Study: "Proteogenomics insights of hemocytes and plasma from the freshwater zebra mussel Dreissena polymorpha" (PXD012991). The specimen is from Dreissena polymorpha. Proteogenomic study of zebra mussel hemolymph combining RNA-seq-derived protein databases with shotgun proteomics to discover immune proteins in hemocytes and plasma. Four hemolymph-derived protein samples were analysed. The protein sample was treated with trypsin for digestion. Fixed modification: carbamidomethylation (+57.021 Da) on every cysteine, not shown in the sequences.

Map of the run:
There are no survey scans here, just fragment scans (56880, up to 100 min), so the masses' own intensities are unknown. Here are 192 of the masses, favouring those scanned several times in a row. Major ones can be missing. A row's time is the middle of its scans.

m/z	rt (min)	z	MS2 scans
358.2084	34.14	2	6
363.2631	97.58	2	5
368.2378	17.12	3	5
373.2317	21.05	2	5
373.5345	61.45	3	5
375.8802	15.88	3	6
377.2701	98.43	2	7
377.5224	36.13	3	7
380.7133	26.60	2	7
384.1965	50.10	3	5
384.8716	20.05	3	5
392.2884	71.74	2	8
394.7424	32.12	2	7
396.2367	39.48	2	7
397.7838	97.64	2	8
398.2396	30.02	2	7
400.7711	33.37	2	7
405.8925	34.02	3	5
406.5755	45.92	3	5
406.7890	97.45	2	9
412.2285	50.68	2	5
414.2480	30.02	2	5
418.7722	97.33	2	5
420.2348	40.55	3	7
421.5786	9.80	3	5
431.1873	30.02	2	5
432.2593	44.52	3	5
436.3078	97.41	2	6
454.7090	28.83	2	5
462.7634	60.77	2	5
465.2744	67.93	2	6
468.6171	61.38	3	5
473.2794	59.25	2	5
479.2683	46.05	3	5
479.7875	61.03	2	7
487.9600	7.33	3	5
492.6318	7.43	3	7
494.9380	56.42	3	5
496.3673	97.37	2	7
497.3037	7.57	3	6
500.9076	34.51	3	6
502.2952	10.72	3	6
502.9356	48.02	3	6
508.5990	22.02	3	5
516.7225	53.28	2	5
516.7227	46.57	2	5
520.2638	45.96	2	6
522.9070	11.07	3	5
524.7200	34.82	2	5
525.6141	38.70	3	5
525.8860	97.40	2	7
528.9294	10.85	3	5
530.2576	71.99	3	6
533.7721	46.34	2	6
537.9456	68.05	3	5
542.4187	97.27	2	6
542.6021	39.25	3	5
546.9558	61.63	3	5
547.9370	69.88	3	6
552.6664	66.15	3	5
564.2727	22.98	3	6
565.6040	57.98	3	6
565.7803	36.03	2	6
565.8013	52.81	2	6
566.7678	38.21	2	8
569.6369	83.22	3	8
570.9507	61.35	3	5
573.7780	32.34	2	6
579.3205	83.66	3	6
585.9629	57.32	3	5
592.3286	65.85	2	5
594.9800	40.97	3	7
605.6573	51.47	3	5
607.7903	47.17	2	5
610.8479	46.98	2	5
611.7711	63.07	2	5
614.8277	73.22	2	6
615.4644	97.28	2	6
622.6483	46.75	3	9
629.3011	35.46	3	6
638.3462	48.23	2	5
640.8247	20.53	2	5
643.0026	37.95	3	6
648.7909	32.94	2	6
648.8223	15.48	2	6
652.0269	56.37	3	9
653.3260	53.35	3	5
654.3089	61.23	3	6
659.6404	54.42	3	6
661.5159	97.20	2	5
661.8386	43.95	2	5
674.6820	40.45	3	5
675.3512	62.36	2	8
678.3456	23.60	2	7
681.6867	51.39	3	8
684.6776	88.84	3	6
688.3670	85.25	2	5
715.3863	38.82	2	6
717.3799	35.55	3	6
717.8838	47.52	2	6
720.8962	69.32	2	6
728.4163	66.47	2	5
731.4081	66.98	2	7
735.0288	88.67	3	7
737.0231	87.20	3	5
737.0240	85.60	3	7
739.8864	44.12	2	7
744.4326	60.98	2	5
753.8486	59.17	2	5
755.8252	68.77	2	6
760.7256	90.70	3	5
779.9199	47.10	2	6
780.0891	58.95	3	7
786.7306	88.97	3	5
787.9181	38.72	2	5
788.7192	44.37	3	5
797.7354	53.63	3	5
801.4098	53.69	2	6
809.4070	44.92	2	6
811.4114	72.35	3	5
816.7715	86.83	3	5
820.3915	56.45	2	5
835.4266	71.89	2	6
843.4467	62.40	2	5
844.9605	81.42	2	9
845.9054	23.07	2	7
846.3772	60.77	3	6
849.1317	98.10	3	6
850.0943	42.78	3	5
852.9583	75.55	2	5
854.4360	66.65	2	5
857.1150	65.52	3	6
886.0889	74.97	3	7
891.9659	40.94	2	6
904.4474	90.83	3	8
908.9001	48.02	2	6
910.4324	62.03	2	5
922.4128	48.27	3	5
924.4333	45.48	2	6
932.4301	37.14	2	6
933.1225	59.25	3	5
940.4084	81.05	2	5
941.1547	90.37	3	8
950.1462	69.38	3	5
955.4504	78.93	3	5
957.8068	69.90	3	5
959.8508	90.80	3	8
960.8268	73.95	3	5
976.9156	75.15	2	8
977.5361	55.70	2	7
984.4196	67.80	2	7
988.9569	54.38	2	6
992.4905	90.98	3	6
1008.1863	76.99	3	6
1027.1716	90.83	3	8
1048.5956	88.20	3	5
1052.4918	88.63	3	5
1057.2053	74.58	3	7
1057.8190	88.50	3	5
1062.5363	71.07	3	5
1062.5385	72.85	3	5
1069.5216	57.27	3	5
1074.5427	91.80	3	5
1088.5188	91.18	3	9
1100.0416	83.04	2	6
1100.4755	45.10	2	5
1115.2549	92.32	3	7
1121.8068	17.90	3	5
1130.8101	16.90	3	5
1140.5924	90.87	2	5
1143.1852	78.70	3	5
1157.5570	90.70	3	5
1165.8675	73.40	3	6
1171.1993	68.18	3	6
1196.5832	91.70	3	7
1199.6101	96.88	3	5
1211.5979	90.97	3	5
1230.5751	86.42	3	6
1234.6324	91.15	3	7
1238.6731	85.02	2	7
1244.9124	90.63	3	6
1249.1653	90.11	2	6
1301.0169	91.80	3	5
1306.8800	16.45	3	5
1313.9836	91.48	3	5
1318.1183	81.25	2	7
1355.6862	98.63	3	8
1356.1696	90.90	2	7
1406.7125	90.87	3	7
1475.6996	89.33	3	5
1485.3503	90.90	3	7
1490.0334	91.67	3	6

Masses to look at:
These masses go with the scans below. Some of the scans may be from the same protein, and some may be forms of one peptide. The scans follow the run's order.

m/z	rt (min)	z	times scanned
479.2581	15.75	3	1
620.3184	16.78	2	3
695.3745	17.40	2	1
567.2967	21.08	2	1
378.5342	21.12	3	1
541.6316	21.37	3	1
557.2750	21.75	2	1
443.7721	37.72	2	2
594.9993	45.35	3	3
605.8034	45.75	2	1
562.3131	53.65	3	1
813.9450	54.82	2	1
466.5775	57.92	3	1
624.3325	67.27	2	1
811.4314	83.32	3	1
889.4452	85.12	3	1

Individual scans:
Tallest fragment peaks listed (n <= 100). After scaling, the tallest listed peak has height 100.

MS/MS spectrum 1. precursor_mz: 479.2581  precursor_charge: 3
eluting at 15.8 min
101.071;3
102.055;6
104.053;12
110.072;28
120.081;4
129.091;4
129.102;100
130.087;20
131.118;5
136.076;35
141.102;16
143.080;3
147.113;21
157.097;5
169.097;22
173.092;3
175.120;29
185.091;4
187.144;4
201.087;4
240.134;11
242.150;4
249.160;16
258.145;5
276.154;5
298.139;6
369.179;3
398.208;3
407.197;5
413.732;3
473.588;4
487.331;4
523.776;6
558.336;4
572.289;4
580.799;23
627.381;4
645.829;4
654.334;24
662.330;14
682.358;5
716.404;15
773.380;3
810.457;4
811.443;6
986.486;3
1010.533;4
Candidate: KPAEAEKFKMEK
Confidence in the match: high
Peak labels:
147.11 y1 +K
276.15 y2 +E
407.20 y3 +M
682.36 y5 +FK
810.46 y6 +K
1010.53 y8 +AE
654.33 y11^2+ +PAE
580.80 b10^2+
129.10 y1-18
130.09 y1-17
258.15 y2-18
645.83 y11-17^2+
240.13 b5-18^2+
572.29 b10-17^2+
473.59 precursor-17^3+
298.14 int. PAE
369.18 int. PAEA
102.06 Imm-E
104.05 Imm-M
120.08 Imm-F

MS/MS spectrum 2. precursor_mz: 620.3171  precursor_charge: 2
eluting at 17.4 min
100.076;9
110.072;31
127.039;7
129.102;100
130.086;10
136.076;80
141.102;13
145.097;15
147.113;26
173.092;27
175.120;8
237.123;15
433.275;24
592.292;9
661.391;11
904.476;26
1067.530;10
Candidate: ATYDQEVSAKK
Confidence in the match: high
Peak labels:
147.11 y1 +K
433.28 y4 +SAK
661.39 y6 +EV
904.48 y8 +DQ
1067.53 y9 +Y
173.09 b2 +AT
129.10 y1-18
130.09 y1-17
145.10 a2
136.08 Imm-Y

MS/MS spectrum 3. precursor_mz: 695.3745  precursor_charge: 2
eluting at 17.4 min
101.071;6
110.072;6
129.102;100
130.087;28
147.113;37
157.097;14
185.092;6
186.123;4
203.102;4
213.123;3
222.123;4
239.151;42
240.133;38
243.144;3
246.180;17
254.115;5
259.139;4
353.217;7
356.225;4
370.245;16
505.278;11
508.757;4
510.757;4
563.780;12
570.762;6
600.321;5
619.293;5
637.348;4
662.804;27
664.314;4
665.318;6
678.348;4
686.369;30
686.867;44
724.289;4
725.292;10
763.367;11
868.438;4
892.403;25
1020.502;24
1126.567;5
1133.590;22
Candidate: QKIKEEEMQVK
Confidence in the match: high
Peak labels:
147.11 y1 +K
246.18 y2 +V
505.28 y4 +MQ
763.37 y6 +EE
892.40 y7 +E
1020.50 y8 +K
510.76 y8^2+
1133.59 y9 +I
370.25 b3 +QKI
508.76 b8^2+
129.10 y1-18
130.09 y1-17
239.15 b2-18
240.13 b2-17
353.22 b3-17
868.44 b7-17
1126.57 b9-18
563.78 b9-18^2+
101.07 a1
686.37 precursor-18^2+
686.87 precursor-17^2+

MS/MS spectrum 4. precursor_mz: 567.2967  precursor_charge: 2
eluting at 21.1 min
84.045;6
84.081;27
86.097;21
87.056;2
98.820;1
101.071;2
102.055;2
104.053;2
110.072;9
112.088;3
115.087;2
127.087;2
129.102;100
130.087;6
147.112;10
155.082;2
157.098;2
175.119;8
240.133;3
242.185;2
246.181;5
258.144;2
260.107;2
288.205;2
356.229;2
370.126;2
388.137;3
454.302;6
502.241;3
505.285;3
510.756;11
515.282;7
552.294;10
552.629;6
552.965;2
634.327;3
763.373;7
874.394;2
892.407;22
Relative to scan 3, this peptide measures about 256.16 Da lighter. Recurring here: that scan's y1, y2, y4, y6, y7 and y8^2+.
Candidate: IKEEEMQVK
Confidence in the match: high
Peak labels:
147.11 y1 +K
246.18 y2 +V
505.29 y4 +MQ
634.33 y5 +E
763.37 y6 +E
892.41 y7 +E
510.76 y8^2+ +K
242.19 b2 +IK
129.10 y1-18
130.09 y1-17
356.23 y3-18
874.39 y7-18
502.24 y8-17^2+
370.13 int. EEE-18
388.14 int. EEE
84.05 Imm-E-18
84.08 Imm-K-17
86.10 Imm-L/I
101.07 Imm-Q
102.06 Imm-E
104.05 Imm-M

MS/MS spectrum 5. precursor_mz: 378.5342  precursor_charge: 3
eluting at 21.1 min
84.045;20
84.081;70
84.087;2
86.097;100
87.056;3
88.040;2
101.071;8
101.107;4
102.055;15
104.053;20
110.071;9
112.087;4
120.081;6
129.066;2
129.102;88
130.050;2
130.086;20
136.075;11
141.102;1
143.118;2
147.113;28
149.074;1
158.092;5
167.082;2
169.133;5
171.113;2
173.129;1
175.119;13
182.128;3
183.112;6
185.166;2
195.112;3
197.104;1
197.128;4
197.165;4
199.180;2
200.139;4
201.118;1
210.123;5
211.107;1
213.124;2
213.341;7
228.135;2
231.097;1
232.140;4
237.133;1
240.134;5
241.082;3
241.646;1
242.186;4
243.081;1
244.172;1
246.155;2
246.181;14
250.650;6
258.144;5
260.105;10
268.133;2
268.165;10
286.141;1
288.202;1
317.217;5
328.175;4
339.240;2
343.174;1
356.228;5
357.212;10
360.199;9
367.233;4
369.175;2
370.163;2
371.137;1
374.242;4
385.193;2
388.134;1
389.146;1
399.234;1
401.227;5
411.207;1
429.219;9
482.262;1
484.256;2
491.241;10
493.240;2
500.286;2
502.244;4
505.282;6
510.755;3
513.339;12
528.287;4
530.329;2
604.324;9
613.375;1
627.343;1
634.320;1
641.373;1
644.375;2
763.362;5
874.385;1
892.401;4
Same neutral mass as scan 4, at another charge and at about the same time. The peaks in common include scan 4's b2, y1, y2, y4, y5, y6, y7 and y8^2+.
Candidate: IKEEEMQVK
Confidence in the match: high
Peak labels:
147.11 y1 +K
246.18 y2 +V
374.24 y3 +Q
505.28 y4 +M
634.32 y5 +E
763.36 y6 +E
892.40 y7 +E
510.76 y8^2+ +K
242.19 b2 +IK
129.10 y1-18
130.09 y1-17
356.23 y3-18
357.21 y3-17
874.39 y7-18
502.24 y8-17^2+
482.26 b4-18
371.14 int. EMQ-18
388.13 int. EEE
389.15 int. EMQ
84.05 Imm-E-18
84.08 Imm-K-17
86.10 Imm-L/I
101.07 Imm-Q
101.11 Imm-K
102.06 Imm-E
104.05 Imm-M

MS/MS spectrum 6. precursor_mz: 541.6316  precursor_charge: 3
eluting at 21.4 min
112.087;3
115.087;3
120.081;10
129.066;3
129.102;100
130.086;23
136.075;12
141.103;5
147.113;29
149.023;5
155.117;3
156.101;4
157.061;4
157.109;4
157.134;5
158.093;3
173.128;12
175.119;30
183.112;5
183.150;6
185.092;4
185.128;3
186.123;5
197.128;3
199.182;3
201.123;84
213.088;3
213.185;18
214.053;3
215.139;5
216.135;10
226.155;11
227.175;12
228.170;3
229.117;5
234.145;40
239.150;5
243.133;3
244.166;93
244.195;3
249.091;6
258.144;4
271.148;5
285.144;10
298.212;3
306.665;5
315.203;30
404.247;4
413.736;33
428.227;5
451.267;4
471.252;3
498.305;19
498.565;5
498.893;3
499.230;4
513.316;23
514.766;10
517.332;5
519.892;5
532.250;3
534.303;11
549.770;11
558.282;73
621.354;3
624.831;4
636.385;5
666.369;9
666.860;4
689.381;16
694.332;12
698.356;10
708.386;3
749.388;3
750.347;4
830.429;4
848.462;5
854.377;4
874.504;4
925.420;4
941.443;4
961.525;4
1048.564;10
Candidate: KVTM[+15.9949]VSSGKGDIGISK
Confidence in the match: high
Peak labels:
147.11 y1 +K
234.15 y2 +S
404.25 y4 +GI
517.33 y5 +I
689.38 y7 +GD
874.50 y9 +GK
961.53 y10 +S
1048.56 y11 +S
698.36 y14^2+ +TM[+15.9949]V
228.17 b2 +KV
749.39 b7
129.10 y1-18
130.09 y1-17
216.14 y2-18

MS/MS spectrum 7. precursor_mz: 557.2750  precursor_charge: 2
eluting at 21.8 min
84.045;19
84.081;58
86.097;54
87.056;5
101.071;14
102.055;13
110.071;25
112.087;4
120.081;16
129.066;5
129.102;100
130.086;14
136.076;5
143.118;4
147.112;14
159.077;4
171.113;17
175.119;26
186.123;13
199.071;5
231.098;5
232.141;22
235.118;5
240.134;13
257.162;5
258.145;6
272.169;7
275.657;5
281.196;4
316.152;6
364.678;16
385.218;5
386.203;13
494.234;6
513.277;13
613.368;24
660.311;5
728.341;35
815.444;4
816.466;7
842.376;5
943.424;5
Candidate: VATNPHFDGR
Confidence in the match: high
Peak labels:
175.12 y1 +R
232.14 y2 +G
494.23 y4 +FD
316.15 y5^2+ +H
728.34 y6 +P
364.68 y6^2+
842.38 y7 +N
943.42 y8 +T
171.11 b2 +VA
386.20 b4 +TN
143.12 a2
87.06 Imm-N
110.07 Imm-H
112.09 Imm-R-17
120.08 Imm-F

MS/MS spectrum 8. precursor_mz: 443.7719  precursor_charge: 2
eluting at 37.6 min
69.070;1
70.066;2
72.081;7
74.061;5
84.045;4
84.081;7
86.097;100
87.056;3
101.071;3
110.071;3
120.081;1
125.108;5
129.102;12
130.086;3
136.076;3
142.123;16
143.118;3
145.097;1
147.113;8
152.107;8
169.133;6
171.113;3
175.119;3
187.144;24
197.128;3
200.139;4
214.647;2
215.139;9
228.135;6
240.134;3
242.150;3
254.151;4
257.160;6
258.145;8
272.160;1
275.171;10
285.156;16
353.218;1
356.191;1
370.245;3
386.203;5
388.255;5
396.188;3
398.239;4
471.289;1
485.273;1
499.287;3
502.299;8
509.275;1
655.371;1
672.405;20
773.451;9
Candidate: LTGINIQK
Confidence in the match: high
Peak labels:
147.11 y1 +K
275.17 y2 +Q
388.26 y3 +I
502.30 y4 +N
672.41 y6 +GI
773.45 y7 +T
215.14 b2 +LT
272.16 b3 +G
499.29 b5 +IN
129.10 y1-18
130.09 y1-17
257.16 y2-18
258.15 y2-17
370.25 y3-18
485.27 y4-17
655.37 y6-17
197.13 b2-18
254.15 b3-18
187.14 a2
471.29 a5
143.12 int. GI-28
171.11 int. GI
200.14 int. IN-28
228.14 int. IN
242.15 int. IQ
285.16 int. GIN
356.19 int. NIQ
386.20 int. TGIN
398.24 int. GINI
74.06 Imm-T
84.05 Imm-Q-17
84.08 Imm-K-17
86.10 Imm-L/I
87.06 Imm-N
101.07 Imm-Q

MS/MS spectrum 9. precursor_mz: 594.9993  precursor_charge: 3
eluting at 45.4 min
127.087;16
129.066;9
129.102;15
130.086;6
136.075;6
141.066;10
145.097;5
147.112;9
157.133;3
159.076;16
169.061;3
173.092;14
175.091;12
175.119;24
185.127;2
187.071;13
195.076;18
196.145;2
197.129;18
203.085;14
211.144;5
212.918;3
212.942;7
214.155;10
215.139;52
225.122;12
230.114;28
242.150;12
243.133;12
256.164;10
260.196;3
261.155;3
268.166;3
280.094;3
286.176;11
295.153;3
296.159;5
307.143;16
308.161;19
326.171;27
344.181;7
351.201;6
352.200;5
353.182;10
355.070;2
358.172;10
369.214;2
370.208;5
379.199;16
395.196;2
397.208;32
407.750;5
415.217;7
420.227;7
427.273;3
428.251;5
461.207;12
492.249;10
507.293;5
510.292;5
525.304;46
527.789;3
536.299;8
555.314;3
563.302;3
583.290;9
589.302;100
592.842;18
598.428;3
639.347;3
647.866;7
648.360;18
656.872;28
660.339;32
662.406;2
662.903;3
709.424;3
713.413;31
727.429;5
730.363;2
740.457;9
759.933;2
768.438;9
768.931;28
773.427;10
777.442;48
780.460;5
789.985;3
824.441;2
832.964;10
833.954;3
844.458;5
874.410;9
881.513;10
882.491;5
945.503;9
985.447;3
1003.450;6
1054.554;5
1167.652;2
Candidate: TQQIQLQEQEIIRR
Confidence in the match: high
Peak labels:
175.12 y1 +R
407.75 y6^2+
536.30 y8^2+ +QE
592.84 y9^2+ +L
656.87 y10^2+ +Q
713.41 y11^2+ +I
777.44 y12^2+ +Q
230.11 b2 +TQ
358.17 b3 +Q
527.79 y8-17^2+
1167.65 y9-17
647.87 y10-18^2+
648.36 y10-17^2+
768.44 y12-18^2+
768.93 y12-17^2+
832.96 y13-17^2+
370.21 int. QQI
Further peaks fit a co-eluting peptide: EITALAPPTM[+15.9949]K, 2+, precursor 594.32. Ions: y1 147.11, b2 243.13, b3 344.18, y3 395.20, b4 415.22, y4 492.25, y5 589.30, y6 660.34, y7 773.43, y8 844.46, y9 945.50

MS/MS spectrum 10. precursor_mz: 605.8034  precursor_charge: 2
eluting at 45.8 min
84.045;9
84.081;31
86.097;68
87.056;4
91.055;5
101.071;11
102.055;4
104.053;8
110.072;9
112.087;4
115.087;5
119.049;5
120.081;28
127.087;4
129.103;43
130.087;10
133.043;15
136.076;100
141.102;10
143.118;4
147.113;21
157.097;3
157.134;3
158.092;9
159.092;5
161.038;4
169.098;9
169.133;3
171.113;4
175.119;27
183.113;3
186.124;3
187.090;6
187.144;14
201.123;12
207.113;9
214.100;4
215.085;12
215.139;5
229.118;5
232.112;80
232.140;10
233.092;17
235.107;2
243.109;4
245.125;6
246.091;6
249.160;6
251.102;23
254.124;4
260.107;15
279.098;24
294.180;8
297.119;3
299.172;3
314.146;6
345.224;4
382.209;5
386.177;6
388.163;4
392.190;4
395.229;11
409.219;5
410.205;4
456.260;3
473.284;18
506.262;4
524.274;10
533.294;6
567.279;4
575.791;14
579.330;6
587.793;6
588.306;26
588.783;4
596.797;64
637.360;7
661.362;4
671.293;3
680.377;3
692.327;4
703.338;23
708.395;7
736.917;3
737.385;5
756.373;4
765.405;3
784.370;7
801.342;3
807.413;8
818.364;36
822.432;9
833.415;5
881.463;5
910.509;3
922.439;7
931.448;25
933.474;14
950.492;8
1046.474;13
Candidate: CVQNAIETFK picked at isotope +1
Confidence in the match: high
Peak labels:
147.11 y1 +K
294.18 y2 +F
395.23 y3 +T
524.27 y4 +E
637.36 y5 +I
708.40 y6 +A
822.43 y7 +N
950.49 y8 +Q
260.11 b2 +CV
388.16 b3 +Q
129.10 y1-18
130.09 y1-17
506.26 y4-18
933.47 y8-17
1046.47 b9-17
133.04 a1
232.11 a2
596.80 precursor-17^2+
299.17 int. NAI
314.15 int. QNA
84.05 Imm-E-18
84.08 Imm-K-17
86.10 Imm-L/I
87.06 Imm-N
101.07 Imm-Q
102.06 Imm-E
120.08 Imm-F

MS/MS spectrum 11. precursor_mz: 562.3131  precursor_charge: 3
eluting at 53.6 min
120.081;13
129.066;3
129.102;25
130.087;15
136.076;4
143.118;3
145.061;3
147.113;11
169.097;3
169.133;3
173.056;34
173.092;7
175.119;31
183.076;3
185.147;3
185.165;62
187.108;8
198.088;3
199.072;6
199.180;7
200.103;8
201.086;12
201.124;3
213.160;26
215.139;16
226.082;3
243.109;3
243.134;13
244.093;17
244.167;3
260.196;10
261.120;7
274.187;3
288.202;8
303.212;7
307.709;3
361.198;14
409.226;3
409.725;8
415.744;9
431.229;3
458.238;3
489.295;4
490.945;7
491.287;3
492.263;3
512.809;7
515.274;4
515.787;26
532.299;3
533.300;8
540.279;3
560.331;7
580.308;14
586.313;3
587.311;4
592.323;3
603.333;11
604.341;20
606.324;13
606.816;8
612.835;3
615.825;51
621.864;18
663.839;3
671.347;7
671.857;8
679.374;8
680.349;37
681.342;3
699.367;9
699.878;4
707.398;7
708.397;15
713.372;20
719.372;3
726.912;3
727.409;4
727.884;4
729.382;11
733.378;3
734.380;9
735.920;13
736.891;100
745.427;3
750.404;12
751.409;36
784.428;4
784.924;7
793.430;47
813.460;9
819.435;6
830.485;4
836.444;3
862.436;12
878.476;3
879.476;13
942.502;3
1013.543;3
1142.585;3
Candidate: VILEAEAESEAIRVR
Confidence in the match: high
Peak labels:
175.12 y1 +R
274.19 y2 +V
307.71 y5^2+ +AIR
830.49 y7 +SE
415.74 y7^2+
515.79 y9^2+ +AE
580.31 y10^2+ +E
615.83 y11^2+ +A
680.35 y12^2+ +E
736.89 y13^2+ +L
793.43 y14^2+ +I
213.16 b2 +VI
813.46 y7-17
942.50 y8-17
1013.54 y9-17
1142.59 y10-17
606.82 y11-18^2+
671.35 y12-18^2+
727.88 y13-18^2+
784.43 y14-18^2+
784.92 y14-17^2+
708.40 b7-18
185.17 a2
173.09 int. EA-28
183.08 int. EA-18
201.09 int. EA
215.14 int. LE-28
243.13 int. LE

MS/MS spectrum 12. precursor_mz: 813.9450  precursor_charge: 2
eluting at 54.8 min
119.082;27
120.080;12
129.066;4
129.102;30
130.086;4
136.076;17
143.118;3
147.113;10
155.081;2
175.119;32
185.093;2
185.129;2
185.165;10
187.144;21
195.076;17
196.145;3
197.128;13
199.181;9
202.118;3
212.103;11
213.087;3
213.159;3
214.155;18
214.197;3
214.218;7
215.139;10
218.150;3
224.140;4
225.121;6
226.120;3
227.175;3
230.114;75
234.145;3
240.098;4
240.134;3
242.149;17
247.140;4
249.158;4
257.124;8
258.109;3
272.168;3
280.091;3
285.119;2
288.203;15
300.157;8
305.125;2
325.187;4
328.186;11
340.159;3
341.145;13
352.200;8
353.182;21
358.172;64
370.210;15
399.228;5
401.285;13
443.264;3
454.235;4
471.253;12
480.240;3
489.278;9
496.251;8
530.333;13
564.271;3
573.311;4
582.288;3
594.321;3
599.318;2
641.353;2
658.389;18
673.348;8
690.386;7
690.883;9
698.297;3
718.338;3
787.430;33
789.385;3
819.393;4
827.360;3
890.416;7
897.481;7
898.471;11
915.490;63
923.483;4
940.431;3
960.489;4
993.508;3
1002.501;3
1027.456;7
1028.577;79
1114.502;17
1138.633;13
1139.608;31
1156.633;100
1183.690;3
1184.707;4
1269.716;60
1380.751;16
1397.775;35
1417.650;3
Compared with scan 9, this peptide measures about 156.10 Da lighter. Recurring here: that scan's b2, b3 and y1.
Candidate: TQQIQLQEQEIIR
Confidence in the match: high
Peak labels:
175.12 y1 +R
288.20 y2 +I
401.29 y3 +I
530.33 y4 +E
658.39 y5 +Q
787.43 y6 +E
915.49 y7 +Q
1028.58 y8 +L
1156.63 y9 +Q
1269.72 y10 +I
1397.78 y11 +Q
230.11 b2 +TQ
358.17 b3 +Q
471.25 b4 +I
599.32 b5 +Q
897.48 y7-18
898.47 y7-17
1139.61 y9-17
1380.75 y11-17
690.39 y11-18^2+
690.88 y11-17^2+
212.10 b2-18
213.09 b2-17
340.16 b3-18
341.15 b3-17
454.24 b4-17
582.29 b5-17
202.12 a2
443.26 a4
199.18 int. II-28
214.16 int. QI-28
227.18 int. II
240.10 int. QE-18
242.15 int. QI
257.12 int. QQ
258.11 int. QE
370.21 int. QQI

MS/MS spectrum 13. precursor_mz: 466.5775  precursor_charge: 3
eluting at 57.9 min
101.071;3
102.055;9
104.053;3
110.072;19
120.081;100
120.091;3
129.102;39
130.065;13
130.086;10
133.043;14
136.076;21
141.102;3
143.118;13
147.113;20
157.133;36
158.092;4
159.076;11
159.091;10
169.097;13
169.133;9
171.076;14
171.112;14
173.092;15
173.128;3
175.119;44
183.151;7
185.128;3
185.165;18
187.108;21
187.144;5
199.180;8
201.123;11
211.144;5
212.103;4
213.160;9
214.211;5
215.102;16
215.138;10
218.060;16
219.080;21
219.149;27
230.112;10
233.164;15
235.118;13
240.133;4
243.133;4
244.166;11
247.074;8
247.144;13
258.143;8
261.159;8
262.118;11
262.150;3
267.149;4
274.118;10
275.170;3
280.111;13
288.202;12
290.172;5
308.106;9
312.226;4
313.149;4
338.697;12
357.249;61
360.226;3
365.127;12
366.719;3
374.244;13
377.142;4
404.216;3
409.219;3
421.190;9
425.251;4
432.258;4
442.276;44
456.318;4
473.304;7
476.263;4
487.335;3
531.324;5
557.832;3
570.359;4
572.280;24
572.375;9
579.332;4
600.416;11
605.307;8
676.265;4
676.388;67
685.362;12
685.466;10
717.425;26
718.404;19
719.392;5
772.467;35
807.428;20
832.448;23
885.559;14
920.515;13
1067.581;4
Candidate: IGCFLMPHPGLR
Confidence in the match: high
Peak labels:
175.12 y1 +R
288.20 y2 +L
442.28 y4 +PG
579.33 y5 +H
290.17 y5^2+
676.39 y6 +P
338.70 y6^2+
807.43 y7 +M
404.22 y7^2+
920.52 y8 +L
1067.58 y9 +F
171.11 b2 +IG
158.09 y1-17
425.25 y4-17
143.12 a2
365.13 int. GCF
421.19 int. CFL
104.05 Imm-M
110.07 Imm-H
120.08 Imm-F
133.04 Imm-C(cam)

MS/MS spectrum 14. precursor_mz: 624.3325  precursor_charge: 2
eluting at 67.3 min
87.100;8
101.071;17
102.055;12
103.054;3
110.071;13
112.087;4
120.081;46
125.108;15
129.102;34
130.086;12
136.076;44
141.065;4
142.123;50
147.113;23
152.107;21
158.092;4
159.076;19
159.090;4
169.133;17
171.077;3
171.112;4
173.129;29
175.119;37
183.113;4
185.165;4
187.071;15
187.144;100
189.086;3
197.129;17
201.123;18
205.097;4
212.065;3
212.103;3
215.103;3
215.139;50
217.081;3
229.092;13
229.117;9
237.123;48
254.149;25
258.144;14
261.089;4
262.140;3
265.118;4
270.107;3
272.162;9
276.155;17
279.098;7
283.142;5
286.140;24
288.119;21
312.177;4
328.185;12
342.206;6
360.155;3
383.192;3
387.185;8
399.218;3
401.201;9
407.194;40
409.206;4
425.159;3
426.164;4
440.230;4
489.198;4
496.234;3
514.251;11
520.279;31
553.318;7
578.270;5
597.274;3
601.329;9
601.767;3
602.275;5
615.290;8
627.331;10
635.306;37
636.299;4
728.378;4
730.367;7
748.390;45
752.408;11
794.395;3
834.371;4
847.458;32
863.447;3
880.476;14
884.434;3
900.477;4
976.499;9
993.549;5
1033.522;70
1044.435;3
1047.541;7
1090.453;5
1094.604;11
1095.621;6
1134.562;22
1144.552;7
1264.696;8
Candidate: LTGEVLDIMEK
Confidence in the match: high
Peak labels:
147.11 y1 +K
276.16 y2 +E
407.19 y3 +M
520.28 y4 +I
635.31 y5 +D
748.39 y6 +L
847.46 y7 +V
976.50 y8 +E
1033.52 y9 +G
1134.56 y10 +T
215.14 b2 +LT
272.16 b3 +G
401.20 b4 +E
728.38 b7 +VLD
129.10 y1-18
130.09 y1-17
258.14 y2-18
197.13 b2-18
254.15 b3-18
383.19 b4-18
187.14 a2
141.07 int. TG-18
159.08 int. TG
187.07 int. GE
201.12 int. EV-28
229.12 int. EV
261.09 int. ME
270.11 int. TGE-18
286.14 int. GEV
288.12 int. TGE
328.19 int. VLD
387.19 int. TGEV
489.20 int. DIME
102.06 Imm-E

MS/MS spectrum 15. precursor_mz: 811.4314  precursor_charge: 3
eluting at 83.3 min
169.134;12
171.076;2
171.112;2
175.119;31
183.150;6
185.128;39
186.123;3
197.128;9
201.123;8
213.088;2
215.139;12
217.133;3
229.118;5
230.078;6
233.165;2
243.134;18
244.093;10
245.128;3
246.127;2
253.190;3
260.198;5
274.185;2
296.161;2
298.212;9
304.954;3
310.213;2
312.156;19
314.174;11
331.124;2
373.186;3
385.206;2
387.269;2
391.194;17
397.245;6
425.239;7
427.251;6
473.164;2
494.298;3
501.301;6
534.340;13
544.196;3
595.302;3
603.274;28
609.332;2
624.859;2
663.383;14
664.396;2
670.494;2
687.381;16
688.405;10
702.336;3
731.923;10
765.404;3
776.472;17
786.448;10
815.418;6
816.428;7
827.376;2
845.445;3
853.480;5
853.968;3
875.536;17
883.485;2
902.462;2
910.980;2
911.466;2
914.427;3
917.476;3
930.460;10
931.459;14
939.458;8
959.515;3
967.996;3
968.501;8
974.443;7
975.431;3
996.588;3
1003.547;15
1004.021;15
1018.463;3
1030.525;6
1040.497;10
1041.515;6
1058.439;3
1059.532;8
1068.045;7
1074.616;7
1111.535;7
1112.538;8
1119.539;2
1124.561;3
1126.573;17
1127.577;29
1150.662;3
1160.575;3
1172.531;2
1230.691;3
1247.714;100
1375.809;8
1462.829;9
Candidate: LALEANDNESKPFQVLEFLVR
Confidence in the match: high
Peak labels:
175.12 y1 +R
274.19 y2 +V
387.27 y3 +L
534.34 y4 +F
663.38 y5 +E
776.47 y6 +L
875.54 y7 +V
1150.66 y9 +FQ
1247.71 y10 +P
1375.81 y11 +K
688.41 y11^2+
1462.83 y12 +S
731.92 y12^2+
910.98 y15^2+ +DNE
968.00 y16^2+ +N
1068.05 y18^2+ +EA
185.13 b2 +LA
298.21 b3 +L
427.25 b4 +E
1230.69 y10-17
902.46 y15-17^2+
1059.53 y18-17^2+
595.30 b6-17
331.12 int. NES
373.19 int. PFQ
385.21 int. ALEA
473.16 int. NDNE
Further peaks fit a co-eluting peptide: VSCLGVTEDGMAVATGSWDSFLK, 3+, precursor 810.72. Ions: y2 260.20, y4 494.30, y8 939.46, y9 1040.50, y10 1111.54

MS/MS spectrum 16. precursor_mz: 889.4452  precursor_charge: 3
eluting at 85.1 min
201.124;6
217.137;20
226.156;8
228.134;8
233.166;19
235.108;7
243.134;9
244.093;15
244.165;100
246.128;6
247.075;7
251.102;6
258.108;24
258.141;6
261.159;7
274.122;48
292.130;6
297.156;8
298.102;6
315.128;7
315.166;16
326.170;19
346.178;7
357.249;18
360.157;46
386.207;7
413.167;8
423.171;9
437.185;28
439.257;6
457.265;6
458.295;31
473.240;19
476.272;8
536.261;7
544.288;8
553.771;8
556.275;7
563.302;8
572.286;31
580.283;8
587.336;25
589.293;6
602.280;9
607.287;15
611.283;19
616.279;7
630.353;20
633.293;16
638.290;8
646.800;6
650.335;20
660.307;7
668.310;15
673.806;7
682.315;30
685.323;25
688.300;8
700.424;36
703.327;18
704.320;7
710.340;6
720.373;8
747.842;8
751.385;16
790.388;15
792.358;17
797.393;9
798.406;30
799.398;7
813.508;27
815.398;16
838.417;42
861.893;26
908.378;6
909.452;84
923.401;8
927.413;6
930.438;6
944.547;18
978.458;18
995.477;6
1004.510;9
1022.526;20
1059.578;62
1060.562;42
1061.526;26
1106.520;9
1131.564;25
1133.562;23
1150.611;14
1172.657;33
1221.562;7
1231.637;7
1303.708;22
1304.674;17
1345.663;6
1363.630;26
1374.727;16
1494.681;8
Candidate: KADAWKDYQDAAMIDMILETLPK
Confidence in the match: high
Peak labels:
244.17 y2 +PK
357.25 y3 +L
458.30 y4 +T
587.34 y5 +E
700.42 y6 +L
813.51 y7 +I
944.55 y8 +M
1059.58 y9 +D
1172.66 y10 +I
1303.71 y11 +M
1374.73 y12 +A
315.17 b3 +KAD
386.21 b4 +A
572.29 b5 +W
815.40 b7 +KD
978.46 b8 +Y
1106.52 b9 +Q
553.77 b9^2+
1221.56 b10 +D
611.28 b10^2+
646.80 b11^2+ +A
1363.63 b12 +A
682.32 b12^2+
1494.68 b13 +M
747.84 b13^2+
861.89 b15^2+ +ID
927.41 b16^2+ +M
226.16 y2-18
297.16 b3-18
797.39 b7-18
602.28 b10-18^2+
638.29 b11-17^2+
673.81 b12-17^2+
544.29 a5
258.11 int. ADA
274.12 int. AAM
315.13 int. QDA
360.16 int. MID
457.27 int. ILET
473.24 int. IDMI

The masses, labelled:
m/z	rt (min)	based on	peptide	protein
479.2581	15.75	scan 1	KPAEAEKFKMEK	Band 7 domain-containing protein (A0A9D4FI36)
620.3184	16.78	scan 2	ATYDQEVSAKK	Band 7 domain-containing protein (A0A9D4FI36)
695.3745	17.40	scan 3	QKIKEEEMQVK	Band 7 domain-containing protein (A0A9D4FI36)
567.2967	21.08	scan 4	IKEEEMQVK	Band 7 domain-containing protein (A0A9D4FI36)
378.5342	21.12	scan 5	IKEEEMQVK	Band 7 domain-containing protein (A0A9D4FI36)
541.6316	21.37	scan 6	KVTM[+15.9949]VSSGKGDIGISK	Band 7 domain-containing protein (A0A9D4FI36)
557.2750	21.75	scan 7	VATNPHFDGR	GB1/RHD3-type G domain-containing protein (A0A9D4L928)
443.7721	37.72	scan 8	LTGINIQK	Band 7 domain-containing protein (A0A9D4FI36)
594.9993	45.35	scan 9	TQQIQLQEQEIIRR	Band 7 domain-containing protein (A0A9D4FI36)
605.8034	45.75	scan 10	CVQNAIETFK picked at isotope +1	GB1/RHD3-type G domain-containing protein (A0A9D4L928)
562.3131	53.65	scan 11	VILEAEAESEAIRVR	Band 7 domain-containing protein (A0A9D4FI36)
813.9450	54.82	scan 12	TQQIQLQEQEIIR	Band 7 domain-containing protein (A0A9D4FI36)
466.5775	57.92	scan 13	IGCFLMPHPGLR	GB1/RHD3-type G domain-containing protein (A0A9D4L928)
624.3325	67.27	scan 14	LTGEVLDIMEK	Band 7 domain-containing protein (A0A9D4FI36)
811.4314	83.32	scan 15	LALEANDNESKPFQVLEFLVR	GB1/RHD3-type G domain-containing protein (A0A9D4L928)
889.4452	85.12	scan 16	KADAWKDYQDAAMIDMILETLPK	Band 7 domain-containing protein (A0A9D4FI36)

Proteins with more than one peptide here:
- Scans 1, 2, 3, 4, 5, 6, 8, 9, 11, 12, 14 and 16: 11 peptides of Band 7 domain-containing protein (DPMN_150656, A0A9D4FI36). These scans cover residues 222-232, 248-258, 263-276, 286-297, 306-320, 342-364, 378-404 and 412-419 of its 428 residues.
- Scans 7, 10, 13 and 15: 4 peptides of GB1/RHD3-type G domain-containing protein (DPMN_096075, A0A9D4L928). These scans cover residues 186-206, 253-274 and 383-392 of its 534 residues.